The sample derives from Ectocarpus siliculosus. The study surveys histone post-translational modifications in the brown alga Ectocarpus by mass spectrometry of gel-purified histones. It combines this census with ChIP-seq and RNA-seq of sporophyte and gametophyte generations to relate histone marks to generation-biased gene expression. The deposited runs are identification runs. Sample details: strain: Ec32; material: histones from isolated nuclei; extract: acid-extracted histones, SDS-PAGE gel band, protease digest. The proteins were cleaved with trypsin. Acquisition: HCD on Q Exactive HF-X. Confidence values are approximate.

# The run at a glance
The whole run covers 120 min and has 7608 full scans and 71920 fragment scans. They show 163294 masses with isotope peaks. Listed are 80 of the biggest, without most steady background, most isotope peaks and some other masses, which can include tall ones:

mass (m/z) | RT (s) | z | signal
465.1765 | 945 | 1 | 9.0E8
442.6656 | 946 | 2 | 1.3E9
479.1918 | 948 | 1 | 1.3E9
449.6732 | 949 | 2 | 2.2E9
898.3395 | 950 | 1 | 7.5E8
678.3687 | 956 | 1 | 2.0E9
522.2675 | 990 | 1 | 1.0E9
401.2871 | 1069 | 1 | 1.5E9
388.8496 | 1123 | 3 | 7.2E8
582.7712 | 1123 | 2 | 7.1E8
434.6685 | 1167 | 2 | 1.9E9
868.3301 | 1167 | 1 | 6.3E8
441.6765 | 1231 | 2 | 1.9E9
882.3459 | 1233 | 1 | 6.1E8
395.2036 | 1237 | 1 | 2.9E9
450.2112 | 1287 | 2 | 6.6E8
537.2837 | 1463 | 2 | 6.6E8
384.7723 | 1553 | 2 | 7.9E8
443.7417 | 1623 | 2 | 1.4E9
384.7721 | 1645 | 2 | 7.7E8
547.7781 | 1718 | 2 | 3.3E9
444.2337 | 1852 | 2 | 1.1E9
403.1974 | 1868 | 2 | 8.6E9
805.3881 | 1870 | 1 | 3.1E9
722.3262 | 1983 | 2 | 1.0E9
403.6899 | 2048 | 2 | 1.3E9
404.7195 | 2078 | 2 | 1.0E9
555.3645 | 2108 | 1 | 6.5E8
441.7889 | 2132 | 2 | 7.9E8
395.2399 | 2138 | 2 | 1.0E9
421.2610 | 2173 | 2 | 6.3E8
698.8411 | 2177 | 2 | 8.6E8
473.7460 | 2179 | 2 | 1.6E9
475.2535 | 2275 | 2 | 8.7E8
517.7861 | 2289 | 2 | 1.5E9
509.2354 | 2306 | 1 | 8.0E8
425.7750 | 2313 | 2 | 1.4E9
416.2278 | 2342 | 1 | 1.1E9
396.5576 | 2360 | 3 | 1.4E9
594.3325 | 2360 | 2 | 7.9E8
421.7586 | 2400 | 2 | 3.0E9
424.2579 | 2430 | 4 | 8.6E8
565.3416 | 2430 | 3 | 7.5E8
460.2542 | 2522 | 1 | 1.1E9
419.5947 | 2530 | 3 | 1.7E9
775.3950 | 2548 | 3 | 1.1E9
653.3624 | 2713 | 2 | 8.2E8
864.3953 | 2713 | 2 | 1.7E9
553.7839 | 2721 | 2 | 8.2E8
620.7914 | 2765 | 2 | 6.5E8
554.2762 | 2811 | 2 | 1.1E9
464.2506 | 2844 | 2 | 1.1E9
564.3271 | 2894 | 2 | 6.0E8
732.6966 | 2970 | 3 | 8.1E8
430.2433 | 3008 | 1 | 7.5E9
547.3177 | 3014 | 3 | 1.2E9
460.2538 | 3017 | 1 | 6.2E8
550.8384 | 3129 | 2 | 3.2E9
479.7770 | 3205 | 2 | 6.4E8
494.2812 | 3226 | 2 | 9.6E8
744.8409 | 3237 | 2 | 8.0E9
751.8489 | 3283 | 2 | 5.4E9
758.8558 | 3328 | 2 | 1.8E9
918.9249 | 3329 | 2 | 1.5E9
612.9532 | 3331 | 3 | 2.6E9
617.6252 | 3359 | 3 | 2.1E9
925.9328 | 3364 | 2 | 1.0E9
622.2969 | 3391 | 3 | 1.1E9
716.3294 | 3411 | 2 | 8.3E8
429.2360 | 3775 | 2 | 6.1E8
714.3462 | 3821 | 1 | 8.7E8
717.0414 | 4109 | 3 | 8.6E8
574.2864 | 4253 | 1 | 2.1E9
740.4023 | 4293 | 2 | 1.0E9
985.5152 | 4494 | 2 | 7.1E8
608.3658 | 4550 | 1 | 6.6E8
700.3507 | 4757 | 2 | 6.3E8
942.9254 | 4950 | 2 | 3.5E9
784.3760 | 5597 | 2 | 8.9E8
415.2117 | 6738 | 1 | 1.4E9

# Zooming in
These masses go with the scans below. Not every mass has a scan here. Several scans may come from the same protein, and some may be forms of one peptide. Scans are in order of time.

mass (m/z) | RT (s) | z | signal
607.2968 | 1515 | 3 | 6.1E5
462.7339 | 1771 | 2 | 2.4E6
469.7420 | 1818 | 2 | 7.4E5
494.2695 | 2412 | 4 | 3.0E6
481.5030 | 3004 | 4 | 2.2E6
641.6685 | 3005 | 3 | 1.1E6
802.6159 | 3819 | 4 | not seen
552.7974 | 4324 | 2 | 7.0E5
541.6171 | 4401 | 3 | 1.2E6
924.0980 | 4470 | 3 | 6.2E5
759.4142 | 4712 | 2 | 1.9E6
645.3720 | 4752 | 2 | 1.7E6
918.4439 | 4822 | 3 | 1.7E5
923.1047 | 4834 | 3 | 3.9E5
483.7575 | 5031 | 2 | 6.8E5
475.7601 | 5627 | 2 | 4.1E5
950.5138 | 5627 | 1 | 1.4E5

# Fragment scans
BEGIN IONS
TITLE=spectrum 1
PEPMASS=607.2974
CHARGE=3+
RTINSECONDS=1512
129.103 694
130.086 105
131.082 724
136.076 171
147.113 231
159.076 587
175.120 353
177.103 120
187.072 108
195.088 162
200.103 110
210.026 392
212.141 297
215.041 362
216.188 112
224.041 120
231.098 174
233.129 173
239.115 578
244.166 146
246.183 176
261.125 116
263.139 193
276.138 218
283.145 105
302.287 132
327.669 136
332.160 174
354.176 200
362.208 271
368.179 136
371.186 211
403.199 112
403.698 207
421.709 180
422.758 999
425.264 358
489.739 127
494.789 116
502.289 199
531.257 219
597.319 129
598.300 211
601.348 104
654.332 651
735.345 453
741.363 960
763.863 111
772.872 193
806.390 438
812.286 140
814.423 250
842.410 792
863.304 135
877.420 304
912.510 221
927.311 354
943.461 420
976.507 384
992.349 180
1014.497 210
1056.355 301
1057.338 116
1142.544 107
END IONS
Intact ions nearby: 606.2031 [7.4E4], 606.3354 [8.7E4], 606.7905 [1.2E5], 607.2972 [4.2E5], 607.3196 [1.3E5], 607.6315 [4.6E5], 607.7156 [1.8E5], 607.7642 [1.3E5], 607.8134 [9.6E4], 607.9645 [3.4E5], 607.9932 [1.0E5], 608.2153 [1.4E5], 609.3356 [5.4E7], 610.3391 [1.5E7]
Interpreted peaks:
136.076  immonium Y
175.120  y1
200.103  int AAG
212.141  b2-CH4SO
233.129  int PY-CO
261.125  int PY
276.138  b2
327.669  y6^2
332.160  int PYA
368.179  b7^2
371.186  y7^2
403.199  int PYAA
403.698  b8^2
421.709  y8^2
425.264  y3
489.739  b10^2
531.257  b11-H2O^2
597.319  y5
598.300  y13-H2O^2
654.332  y6
735.345  b7
741.363  y7
763.863  y16-H2O^2
772.872  y16^2
806.390  b8
842.410  y8
877.420  b9
943.461  y9
1014.497  y10
1142.544  y12
Best candidate: KM[+15.9949]PYAAGAATTSGGDHLR (confident, 99%)
Source protein: J domain-containing protein (Esi_0196_0048, D8LHK2)

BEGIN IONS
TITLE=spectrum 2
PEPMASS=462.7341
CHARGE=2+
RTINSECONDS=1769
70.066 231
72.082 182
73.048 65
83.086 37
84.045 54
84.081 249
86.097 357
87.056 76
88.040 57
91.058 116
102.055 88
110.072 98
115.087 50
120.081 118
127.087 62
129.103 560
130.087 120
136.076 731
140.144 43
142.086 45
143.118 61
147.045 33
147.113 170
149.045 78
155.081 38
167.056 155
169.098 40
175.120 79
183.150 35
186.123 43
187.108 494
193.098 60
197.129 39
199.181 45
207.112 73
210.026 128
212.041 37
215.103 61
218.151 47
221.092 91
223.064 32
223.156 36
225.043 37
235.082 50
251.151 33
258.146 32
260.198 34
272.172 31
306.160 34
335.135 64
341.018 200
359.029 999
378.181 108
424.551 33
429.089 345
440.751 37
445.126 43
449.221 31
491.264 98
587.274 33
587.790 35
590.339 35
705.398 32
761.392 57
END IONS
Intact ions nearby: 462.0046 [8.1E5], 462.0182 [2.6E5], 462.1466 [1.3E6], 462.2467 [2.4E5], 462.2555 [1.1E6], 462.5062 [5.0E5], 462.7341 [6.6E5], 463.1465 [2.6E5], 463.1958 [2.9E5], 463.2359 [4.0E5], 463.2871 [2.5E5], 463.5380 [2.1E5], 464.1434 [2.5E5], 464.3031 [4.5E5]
Interpreted peaks:
72.082  immonium V
84.081  immonium K-NH3
86.097  immonium L/I
87.056  immonium N
129.103  y1-H2O
130.087  y1-NH3
136.076  immonium Y
147.113  y1
193.098  a2
218.151  y2
221.092  b2
335.135  b3
378.181  y3
491.264  y4
590.339  y5
761.392  y7
Best candidate: YGNVIC[+57.0215]AK (confident, 99%)
Source protein: J domain-containing protein (Esi_0196_0048, D8LHK2)

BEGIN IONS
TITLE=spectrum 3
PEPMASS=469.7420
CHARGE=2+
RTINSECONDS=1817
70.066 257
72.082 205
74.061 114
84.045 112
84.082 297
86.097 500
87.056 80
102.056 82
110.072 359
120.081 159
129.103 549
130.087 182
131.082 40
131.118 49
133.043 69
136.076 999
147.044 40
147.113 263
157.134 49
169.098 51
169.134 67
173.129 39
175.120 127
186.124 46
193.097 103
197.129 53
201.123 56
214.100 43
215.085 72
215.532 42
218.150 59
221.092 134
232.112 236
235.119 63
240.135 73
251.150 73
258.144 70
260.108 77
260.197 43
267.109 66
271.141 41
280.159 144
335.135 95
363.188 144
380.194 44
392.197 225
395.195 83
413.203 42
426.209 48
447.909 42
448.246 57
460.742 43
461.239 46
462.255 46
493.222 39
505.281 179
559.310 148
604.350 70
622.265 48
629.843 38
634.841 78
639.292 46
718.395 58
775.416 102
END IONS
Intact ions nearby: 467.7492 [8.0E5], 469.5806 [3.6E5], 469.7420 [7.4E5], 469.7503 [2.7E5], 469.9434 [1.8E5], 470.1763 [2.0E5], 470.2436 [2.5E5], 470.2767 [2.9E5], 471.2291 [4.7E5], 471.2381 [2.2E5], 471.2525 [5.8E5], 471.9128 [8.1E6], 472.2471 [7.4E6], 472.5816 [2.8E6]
Against scan 2, this peptide measures about 14.02 Da heavier. Shared peaks include that scan's b2, b3, y1 and y2. Moved by the same mass: scan 2's y3 to 392.197, y4 to 505.281, y5 to 604.350, y7 to 775.416.
Interpreted peaks:
72.082  immonium V
84.082  immonium K-NH3
86.097  immonium L/I
87.056  immonium N
129.103  y1-H2O
130.087  y1-NH3
136.076  immonium Y
147.113  y1
193.097  a2
201.123  y2-NH3
218.150  y2
221.092  b2
271.141  int GNV
335.135  b3
392.197  y3
460.742  prec-H2O^2
505.281  y4
604.350  y5
718.395  y6
775.416  y7
Best candidate: YGNVIC[+71.0371]AK (probable, 90%)
Source protein: J domain-containing protein (Esi_0196_0048, D8LHK2)

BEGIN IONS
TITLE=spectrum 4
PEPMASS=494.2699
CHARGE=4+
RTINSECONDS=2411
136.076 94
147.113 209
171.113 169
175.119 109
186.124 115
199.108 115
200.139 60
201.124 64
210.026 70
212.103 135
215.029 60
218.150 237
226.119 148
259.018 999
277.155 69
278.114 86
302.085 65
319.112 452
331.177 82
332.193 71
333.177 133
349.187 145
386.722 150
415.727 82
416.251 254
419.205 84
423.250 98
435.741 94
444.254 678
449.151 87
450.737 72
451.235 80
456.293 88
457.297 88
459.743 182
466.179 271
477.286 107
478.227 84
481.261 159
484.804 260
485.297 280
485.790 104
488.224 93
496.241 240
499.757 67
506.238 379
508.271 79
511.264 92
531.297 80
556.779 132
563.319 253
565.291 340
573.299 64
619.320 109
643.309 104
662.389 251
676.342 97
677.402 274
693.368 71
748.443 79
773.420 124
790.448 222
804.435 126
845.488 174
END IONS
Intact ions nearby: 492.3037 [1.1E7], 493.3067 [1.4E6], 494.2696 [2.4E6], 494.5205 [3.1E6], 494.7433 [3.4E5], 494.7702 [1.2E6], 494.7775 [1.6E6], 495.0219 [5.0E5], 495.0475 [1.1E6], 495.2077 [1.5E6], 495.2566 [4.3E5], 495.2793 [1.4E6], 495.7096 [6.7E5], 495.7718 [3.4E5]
Interpreted peaks: no ion series assigned
Best candidate: none found

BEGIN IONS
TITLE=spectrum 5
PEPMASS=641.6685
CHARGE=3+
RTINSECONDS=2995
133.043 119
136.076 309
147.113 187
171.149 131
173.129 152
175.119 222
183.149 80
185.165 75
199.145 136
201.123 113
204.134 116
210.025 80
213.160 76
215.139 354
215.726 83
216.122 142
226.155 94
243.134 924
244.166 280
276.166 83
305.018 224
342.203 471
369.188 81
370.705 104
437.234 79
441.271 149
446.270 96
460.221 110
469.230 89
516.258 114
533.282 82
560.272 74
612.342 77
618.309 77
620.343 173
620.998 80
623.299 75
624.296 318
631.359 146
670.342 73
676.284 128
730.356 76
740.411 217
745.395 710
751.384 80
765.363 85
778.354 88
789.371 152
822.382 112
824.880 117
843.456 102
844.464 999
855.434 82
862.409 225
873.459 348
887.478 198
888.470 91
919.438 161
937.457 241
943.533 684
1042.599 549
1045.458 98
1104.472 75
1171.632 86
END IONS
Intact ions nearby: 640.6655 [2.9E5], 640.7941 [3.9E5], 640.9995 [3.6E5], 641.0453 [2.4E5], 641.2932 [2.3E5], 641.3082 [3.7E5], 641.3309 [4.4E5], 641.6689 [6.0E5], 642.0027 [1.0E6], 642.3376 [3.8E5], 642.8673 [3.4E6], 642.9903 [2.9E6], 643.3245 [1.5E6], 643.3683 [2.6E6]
Interpreted peaks:
147.113  y1
204.134  y2
370.705  b7^2
437.234  y8-CH4SO^2
460.221  y8-H2O^2
469.230  y8^2
612.342  b6
740.411  b7
751.384  b13^2
822.382  y7-H2O
873.459  y8-CH4SO
887.478  b8
919.438  y8-H2O
937.457  y8
Best candidate: AGRDIVQFVPM[+15.9949]RDFAGK (probable, 90%)
Source protein: N/a (Copine, D7FXN0)

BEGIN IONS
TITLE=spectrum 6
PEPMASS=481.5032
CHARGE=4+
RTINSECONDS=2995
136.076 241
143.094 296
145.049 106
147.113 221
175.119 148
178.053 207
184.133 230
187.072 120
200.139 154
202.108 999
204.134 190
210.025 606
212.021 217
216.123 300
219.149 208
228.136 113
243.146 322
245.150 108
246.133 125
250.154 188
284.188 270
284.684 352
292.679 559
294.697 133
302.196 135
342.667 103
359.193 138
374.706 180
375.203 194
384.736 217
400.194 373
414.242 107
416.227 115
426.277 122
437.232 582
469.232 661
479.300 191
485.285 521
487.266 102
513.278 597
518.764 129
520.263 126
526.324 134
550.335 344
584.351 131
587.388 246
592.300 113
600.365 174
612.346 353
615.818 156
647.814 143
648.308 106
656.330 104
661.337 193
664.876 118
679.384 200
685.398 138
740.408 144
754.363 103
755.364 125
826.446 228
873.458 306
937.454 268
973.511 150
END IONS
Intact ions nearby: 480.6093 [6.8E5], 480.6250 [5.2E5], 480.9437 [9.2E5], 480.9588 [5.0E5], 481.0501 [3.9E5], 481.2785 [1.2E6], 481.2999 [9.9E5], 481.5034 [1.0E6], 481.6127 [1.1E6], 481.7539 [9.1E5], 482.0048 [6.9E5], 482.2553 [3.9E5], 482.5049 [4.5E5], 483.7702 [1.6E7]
The same neutral mass as scan 5, in a different charge state and at about the same time. Shared peaks include scan 5's b6, b7, y1, y2, y8 and y8^2.
Interpreted peaks:
147.113  y1
204.134  y2
375.203  int VQF
400.194  b4
437.232  y8-CH4SO^2
469.232  y8^2
485.285  a5
513.278  b5
518.764  y9^2
584.351  a6
592.300  y10^2
612.346  b6
615.818  b11^2
647.814  y11-NH3^2
656.330  y11^2
740.408  b7
873.458  y8-CH4SO
937.454  y8
Best candidate: AGRDIVQFVPM[+15.9949]RDFAGK (confident, 99%)
Source protein: N/a (Copine, D7FXN0)

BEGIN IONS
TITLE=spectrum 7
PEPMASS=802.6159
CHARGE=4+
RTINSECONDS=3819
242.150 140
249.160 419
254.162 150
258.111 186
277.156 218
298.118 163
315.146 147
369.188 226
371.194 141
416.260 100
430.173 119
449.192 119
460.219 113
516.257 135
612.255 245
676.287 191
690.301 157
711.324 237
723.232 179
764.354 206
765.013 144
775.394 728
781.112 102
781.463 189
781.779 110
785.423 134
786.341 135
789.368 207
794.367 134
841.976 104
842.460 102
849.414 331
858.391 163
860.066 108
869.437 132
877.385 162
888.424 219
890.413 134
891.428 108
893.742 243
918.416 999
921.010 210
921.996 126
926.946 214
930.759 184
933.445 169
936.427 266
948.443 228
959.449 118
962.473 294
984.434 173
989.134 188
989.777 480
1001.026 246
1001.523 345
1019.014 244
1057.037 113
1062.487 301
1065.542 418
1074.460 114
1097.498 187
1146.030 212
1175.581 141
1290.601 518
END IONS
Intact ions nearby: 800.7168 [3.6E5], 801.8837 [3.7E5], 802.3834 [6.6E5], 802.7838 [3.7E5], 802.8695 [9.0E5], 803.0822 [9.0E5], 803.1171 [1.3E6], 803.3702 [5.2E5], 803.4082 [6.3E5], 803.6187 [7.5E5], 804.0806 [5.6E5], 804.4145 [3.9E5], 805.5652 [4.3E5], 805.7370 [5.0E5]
Interpreted peaks: no ion series assigned
Best candidate: unknown

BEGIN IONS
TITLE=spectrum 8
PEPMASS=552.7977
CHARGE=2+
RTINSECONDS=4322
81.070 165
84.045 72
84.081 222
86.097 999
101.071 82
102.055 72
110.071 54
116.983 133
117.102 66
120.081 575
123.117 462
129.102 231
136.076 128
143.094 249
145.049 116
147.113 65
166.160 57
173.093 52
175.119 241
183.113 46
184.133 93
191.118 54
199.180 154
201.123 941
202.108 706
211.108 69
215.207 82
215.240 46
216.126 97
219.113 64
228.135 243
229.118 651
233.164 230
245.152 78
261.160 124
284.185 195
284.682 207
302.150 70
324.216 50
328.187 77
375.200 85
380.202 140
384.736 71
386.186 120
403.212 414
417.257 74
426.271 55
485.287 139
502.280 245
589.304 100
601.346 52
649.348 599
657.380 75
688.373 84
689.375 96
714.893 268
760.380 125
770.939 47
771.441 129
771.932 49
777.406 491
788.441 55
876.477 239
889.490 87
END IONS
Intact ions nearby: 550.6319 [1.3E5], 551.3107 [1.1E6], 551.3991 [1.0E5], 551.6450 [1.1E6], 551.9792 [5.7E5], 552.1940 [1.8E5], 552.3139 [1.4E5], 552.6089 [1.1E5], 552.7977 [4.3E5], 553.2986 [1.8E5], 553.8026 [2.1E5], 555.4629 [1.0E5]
Interpreted peaks:
84.045  immonium Q-NH3
86.097  immonium L/I
101.071  immonium Q
120.081  immonium F
175.119  y1
201.123  a2
211.108  b2-H2O
228.135  int VQ
229.118  b2
328.187  b3
375.200  int VQF
386.186  y3-NH3
403.212  y3
502.280  y4
649.348  y5
760.380  y6-NH3
777.406  y6
876.477  y7
Best candidate: DIVQFVPMR (confident, 99%)
Source protein: N/a (Copine, D7FXN0)

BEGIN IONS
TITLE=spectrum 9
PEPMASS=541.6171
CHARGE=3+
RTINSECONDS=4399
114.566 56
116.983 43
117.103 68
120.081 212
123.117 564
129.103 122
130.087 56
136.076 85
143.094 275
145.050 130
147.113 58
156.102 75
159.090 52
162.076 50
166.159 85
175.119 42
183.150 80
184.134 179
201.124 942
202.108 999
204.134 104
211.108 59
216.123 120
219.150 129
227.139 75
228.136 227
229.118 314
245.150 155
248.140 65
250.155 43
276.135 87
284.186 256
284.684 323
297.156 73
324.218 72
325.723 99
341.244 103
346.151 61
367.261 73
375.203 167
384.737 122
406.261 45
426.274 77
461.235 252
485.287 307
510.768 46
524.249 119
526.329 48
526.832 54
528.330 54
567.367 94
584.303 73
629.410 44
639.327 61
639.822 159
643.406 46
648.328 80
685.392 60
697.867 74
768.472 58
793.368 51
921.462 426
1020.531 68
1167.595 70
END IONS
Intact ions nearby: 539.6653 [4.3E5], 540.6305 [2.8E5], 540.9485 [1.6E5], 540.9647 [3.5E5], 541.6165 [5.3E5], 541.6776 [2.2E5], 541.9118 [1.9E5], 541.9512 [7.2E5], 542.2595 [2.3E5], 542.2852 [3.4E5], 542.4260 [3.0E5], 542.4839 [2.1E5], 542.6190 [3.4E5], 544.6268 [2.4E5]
Relative to scan 8, this peptide measures about 518.25 Da heavier. Shared peaks include scan 8's b2. Shifted by that mass: that scan's y3 to 921.462 (y8 here), y4 to 1020.531 (y9 here), y5 to 1167.595 (y10 here).
Interpreted peaks:
120.081  immonium F
129.103  y1-H2O
130.087  y1-NH3
147.113  y1
201.124  a2
204.134  y2
211.108  b2-H2O
229.118  b2
276.135  int FAG
375.203  int VQF
461.235  y8^2
510.768  y9^2
584.303  y10^2
639.327  y11-H2O^2
639.822  y11-NH3^2
648.328  y11^2
697.867  y12^2
921.462  y8
1020.531  y9
1167.595  y10
Best candidate: DIVQFVPMRDFAGK (confident, 99%)
Source protein: N/a (Copine, D7FXN0)

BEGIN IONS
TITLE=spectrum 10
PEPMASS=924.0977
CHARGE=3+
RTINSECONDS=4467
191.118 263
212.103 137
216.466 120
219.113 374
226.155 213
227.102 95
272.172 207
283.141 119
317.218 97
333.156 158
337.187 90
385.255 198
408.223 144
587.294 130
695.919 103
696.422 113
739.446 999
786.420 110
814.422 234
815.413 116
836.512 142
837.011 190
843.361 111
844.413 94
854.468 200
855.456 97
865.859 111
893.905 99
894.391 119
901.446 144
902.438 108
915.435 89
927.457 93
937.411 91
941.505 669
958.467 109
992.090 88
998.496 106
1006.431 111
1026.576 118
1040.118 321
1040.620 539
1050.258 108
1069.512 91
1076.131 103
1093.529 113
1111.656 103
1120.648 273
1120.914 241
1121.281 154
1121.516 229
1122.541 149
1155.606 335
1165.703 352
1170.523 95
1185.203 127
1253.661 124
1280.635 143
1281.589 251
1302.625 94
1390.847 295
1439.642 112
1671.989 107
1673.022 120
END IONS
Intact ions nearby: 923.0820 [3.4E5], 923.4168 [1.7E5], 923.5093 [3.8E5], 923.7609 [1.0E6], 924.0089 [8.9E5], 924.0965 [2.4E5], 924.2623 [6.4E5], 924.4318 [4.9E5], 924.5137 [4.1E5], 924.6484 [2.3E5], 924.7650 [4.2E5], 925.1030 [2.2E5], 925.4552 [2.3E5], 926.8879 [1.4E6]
Interpreted peaks:
272.172  y2
385.255  y3
587.294  b5
739.446  y7
786.420  a7
814.422  b7
854.468  y8
901.446  b8
941.505  y9
958.467  b9
1121.516  b10
1155.606  y11
1281.589  b11
1302.625  y12
Best candidate: FRAPDQVSGYC[+57.0215]WM[+15.9949]DVSDPSAVLPR isolated at M+1 (confident, 98%)
Source protein: J domain-containing protein (Esi_0196_0048, D8LHK2)

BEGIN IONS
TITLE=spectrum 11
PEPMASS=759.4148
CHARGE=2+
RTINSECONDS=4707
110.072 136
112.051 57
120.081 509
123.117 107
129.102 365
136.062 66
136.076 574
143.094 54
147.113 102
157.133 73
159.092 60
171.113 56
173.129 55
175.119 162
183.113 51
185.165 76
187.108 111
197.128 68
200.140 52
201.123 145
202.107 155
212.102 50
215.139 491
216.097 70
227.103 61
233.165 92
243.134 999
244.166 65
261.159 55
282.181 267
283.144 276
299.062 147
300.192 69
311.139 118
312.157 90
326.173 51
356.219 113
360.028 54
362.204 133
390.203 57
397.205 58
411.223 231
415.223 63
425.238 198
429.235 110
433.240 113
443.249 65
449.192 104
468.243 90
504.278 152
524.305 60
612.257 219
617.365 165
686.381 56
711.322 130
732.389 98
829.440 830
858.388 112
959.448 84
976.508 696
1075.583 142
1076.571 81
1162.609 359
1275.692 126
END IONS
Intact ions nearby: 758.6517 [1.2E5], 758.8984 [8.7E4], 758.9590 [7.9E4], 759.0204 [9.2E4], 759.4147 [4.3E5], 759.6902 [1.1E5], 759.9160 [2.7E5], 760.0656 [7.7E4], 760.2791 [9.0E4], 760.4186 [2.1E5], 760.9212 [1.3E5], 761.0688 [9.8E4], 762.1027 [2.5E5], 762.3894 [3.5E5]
Interpreted peaks:
120.081  immonium F
129.102  y1-H2O
147.113  y1
173.129  int IS-CO
183.113  int IS-H2O
187.108  int SV
201.123  int IS
215.139  a2
216.097  int SQ
243.134  b2
282.181  int ISV-H2O
300.192  int ISV
326.173  int PDI
356.219  b3
362.204  y3
397.205  int PDIA
415.223  y8^2
425.238  b4-H2O
429.235  int EISV
433.240  y4
443.249  b4
468.243  int PDIAA
504.278  y5
524.305  b5-H2O
617.365  y6
732.389  y7
829.440  y8
976.508  y9
1075.583  y10
1162.609  y11
1275.692  y12
Best candidate: LEISVFPDIAASQK (confident, 99%)
Source protein: Ribosomal protein L16 (rpl16, E6ZER6)

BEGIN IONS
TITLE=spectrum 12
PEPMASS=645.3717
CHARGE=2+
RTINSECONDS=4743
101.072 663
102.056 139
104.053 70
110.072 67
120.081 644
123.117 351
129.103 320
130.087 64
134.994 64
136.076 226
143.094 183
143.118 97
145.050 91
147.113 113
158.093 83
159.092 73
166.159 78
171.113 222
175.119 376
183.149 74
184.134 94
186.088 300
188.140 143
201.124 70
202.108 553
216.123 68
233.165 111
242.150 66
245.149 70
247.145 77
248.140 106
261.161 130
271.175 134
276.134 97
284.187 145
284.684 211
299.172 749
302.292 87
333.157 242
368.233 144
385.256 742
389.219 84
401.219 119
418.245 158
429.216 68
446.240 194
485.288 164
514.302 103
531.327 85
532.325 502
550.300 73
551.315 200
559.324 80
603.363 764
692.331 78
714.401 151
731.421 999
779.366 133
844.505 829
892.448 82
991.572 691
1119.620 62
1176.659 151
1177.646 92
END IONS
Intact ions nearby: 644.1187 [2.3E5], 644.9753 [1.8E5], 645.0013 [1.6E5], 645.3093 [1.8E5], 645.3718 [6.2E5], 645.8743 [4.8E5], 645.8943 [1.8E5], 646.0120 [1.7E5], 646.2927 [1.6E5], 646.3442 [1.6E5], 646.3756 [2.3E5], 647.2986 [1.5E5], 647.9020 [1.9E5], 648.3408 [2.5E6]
Interpreted peaks:
101.072  immonium Q
120.081  immonium F
143.118  a2
158.093  y1-NH3
171.113  b2
175.119  y1
186.088  int GQ
233.165  int FL-CO
242.150  int LQ
248.140  int QF-CO
261.161  int FL
271.175  a3
276.134  int QF
299.172  b3
333.157  int GQF
368.233  y3-NH3
385.256  y3
389.219  int QFL
418.245  a4
429.216  b4-NH3
446.240  b4
531.327  a5
532.325  y4
559.324  b5
603.363  y5
714.401  y6-NH3
731.421  y6
844.505  y7
991.572  y8
1176.659  y10
Best candidate: LGQFLQAFPLR (confident, 99%)
Source protein: J domain-containing protein (Esi_0196_0048, D8LHK2)

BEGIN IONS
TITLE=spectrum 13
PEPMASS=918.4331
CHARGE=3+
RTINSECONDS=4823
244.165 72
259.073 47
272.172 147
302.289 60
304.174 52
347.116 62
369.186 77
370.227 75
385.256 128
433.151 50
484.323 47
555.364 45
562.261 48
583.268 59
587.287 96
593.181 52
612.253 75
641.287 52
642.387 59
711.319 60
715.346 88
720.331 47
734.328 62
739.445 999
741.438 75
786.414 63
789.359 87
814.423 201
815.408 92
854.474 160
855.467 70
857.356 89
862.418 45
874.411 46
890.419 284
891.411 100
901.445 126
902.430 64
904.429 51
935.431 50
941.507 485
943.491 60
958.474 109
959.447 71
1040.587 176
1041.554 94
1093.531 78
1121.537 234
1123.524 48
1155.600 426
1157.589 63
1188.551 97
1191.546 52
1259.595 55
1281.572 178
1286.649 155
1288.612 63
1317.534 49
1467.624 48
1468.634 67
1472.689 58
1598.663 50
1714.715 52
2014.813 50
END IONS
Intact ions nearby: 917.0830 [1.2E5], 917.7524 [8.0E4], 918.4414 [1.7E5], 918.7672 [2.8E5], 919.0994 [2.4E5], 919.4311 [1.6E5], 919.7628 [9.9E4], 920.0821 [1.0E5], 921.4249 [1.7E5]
Interpreted peaks:
272.172  y2
304.174  b2
347.116  int C[+57.0215]W
370.227  y7^2
385.256  y3
433.151  int WMD
484.323  y4
555.364  y5
587.287  b5
593.181  int C[+57.0215]WMD
641.287  b11^2
642.387  y6
715.346  b6
734.328  b12^2
739.445  y7
814.423  b7
854.474  y8
857.356  b14^2
901.445  b8
941.507  y9
958.474  b9
1040.587  y10
1121.537  b10
1155.600  y11
1281.572  b11
1286.649  y12
1467.624  b12
1468.634  b12 M+1
1598.663  b13
2014.813  b17
Best candidate: FRAPDQVSGYC[+57.0215]WMDVSDPSAVLPR (confident, 99%)
Source protein: J domain-containing protein (Esi_0196_0048, D8LHK2)

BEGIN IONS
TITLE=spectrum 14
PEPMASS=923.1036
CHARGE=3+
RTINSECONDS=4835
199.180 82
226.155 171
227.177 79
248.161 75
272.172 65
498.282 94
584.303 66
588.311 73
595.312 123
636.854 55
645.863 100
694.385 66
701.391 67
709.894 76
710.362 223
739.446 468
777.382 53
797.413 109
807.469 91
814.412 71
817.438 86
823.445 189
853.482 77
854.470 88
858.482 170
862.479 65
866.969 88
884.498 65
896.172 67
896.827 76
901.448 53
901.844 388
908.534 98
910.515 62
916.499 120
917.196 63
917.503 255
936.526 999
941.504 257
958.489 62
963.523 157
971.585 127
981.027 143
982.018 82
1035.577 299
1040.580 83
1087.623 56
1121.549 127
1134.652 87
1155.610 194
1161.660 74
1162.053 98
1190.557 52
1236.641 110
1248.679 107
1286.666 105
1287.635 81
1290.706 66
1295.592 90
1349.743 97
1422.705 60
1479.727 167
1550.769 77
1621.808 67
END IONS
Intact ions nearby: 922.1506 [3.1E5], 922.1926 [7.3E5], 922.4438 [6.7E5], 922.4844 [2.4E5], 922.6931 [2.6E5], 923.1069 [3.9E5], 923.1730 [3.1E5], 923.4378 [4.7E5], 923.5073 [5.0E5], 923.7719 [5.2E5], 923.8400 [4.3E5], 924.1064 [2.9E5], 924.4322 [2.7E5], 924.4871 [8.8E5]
Compared with scan 13, the neutral mass is about 14.01 Da heavier. Recurring here: that scan's y2, y7, y8, y9, y10, y11 and y12. Moved by the same mass: that scan's b11 to 1295.592.
Interpreted peaks:
272.172  y2
739.446  y7
854.470  y8
941.504  y9
1040.580  y10
1155.610  y11
1286.666  y12
1295.592  b11
Best candidate: FR[+14.0157]APDQVSGYC[+57.0215]WMDVSDPSAVLPR (probable, 90%)
Source protein: J domain-containing protein (Esi_0196_0048, D8LHK2)
Probably mixed in: AGVNRPDLLPKEQTNVIDLVSM[+15.9949]LTK/3 at m/z 923.17, with y2 248.161, b5 498.282, y5 595.312, y6 694.385, b7 710.362, y7 807.469, b8 823.445, b9 936.526, y9 1035.577, y10 1134.652, y12 1349.743

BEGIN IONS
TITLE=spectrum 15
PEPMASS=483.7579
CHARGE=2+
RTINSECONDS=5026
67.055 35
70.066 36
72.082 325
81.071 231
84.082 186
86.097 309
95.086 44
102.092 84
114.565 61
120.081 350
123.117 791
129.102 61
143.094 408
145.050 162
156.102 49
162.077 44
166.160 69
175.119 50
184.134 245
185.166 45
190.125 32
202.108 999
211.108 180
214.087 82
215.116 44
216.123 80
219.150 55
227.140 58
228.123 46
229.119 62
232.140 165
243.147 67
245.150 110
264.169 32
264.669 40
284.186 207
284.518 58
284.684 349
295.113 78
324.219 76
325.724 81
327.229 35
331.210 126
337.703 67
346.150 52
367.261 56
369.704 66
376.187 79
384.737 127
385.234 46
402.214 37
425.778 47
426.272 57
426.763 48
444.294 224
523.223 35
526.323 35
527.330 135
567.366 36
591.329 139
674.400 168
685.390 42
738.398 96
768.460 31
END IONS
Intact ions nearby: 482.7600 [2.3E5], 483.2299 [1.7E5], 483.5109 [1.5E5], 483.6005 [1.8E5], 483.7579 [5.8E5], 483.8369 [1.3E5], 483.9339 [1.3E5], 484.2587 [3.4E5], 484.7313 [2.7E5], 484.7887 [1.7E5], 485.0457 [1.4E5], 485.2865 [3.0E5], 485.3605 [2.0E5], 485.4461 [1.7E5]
Interpreted peaks:
72.082  immonium V
86.097  immonium L/I
120.081  immonium F
175.119  y1
211.108  b2-H2O
215.116  y2-NH3
229.119  b2
232.140  y2
331.210  y3
337.703  y6-CH4SO^2
369.704  y6^2
376.187  b3
444.294  y4
523.223  b4
527.330  y5-CH4SO
591.329  y5
674.400  y6-CH4SO
738.398  y6
Best candidate: [+42.0106]-SVFM[+15.9949]IVGR (confident, 99%)
Source protein: Trafficking protein particle complex subunit 2, putative (Esi_0054_0020, D7G3Y4)

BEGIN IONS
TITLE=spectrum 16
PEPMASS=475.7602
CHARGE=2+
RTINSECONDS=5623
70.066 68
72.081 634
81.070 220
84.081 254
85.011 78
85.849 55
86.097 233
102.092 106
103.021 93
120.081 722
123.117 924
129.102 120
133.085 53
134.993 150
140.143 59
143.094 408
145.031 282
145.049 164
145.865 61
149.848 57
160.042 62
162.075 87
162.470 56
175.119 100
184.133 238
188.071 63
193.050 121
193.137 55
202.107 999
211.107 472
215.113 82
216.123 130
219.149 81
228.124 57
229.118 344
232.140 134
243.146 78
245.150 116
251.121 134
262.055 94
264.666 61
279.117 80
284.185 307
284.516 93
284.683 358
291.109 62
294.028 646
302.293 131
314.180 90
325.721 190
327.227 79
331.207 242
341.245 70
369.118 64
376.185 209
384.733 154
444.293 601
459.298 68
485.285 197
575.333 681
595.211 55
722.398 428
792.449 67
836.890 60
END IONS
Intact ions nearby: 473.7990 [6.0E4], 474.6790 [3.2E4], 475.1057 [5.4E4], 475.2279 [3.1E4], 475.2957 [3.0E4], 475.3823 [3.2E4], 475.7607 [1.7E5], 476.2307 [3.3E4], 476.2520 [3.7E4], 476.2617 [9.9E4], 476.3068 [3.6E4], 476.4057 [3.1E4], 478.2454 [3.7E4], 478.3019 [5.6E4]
Relative to scan 15, this peptide measures about 16.00 Da lighter. Shared peaks include scan 15's b2, b3, y1, y2, y3 and y4. Moved by the same mass: scan 15's y5 to 575.333, y6 to 722.398.
Interpreted peaks:
72.081  immonium V
86.097  immonium L/I
120.081  immonium F
175.119  y1
211.107  b2-H2O
215.113  y2-NH3
229.118  b2
232.140  y2
314.180  y3-NH3
331.207  y3
376.185  b3
444.293  y4
575.333  y5
722.398  y6
Best candidate: [+42.0106]-SVFMIVGR (confident, 99%)
Source protein: Trafficking protein particle complex subunit 2, putative (Esi_0054_0020, D7G3Y4)

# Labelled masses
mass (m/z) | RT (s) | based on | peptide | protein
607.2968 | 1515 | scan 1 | KM[+15.9949]PYAAGAATTSGGDHLR | J domain-containing protein (D8LHK2)
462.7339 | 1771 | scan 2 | YGNVIC[+57.0215]AK | J domain-containing protein (D8LHK2)
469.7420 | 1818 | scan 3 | YGNVIC[+71.0371]AK | J domain-containing protein (D8LHK2)
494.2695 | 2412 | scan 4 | unknown | -
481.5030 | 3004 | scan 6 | AGRDIVQFVPM[+15.9949]RDFAGK | Copine
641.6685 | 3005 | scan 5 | AGRDIVQFVPM[+15.9949]RDFAGK | Copine
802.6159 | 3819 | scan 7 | unknown | -
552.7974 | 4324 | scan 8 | DIVQFVPMR | Copine
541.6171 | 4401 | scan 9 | DIVQFVPMRDFAGK | Copine
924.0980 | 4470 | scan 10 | FRAPDQVSGYC[+57.0215]WM[+15.9949]DVSDPSAVLPR isolated at M+1 | J domain-containing protein (D8LHK2)
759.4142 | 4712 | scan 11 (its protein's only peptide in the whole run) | LEISVFPDIAASQK | rpl16 (rests on one peptide)
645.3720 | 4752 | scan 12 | LGQFLQAFPLR | J domain-containing protein (D8LHK2)
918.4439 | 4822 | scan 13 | FRAPDQVSGYC[+57.0215]WMDVSDPSAVLPR | J domain-containing protein (D8LHK2)
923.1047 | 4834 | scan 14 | FR[+14.0157]APDQVSGYC[+57.0215]WMDVSDPSAVLPR | J domain-containing protein (D8LHK2)
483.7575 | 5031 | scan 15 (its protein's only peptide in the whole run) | [+42.0106]-SVFM[+15.9949]IVGR | Trafficking protein particle complex subunit 2, putative (D7G3Y4) (rests on one peptide)
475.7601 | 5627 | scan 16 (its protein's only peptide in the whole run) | [+42.0106]-SVFMIVGR | Trafficking protein particle complex subunit 2, putative (D7G3Y4) (rests on one peptide)
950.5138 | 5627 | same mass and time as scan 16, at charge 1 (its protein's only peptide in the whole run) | [+42.0106]-SVFMIVGR | Trafficking protein particle complex subunit 2, putative (D7G3Y4) (rests on one peptide)

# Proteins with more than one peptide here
- Scans 1, 2, 3, 10, 12, 13 and 14: 4 peptides of J domain-containing protein (Esi_0196_0048, D8LHK2). These scans cover residues 38-48, 58-89 and 107-124 of its 568 residues.
- Scans 5, 6, 8 and 9: 3 peptides of N/a (Copine, D7FXN0). These scans cover residues 489-505 of its 630 residues.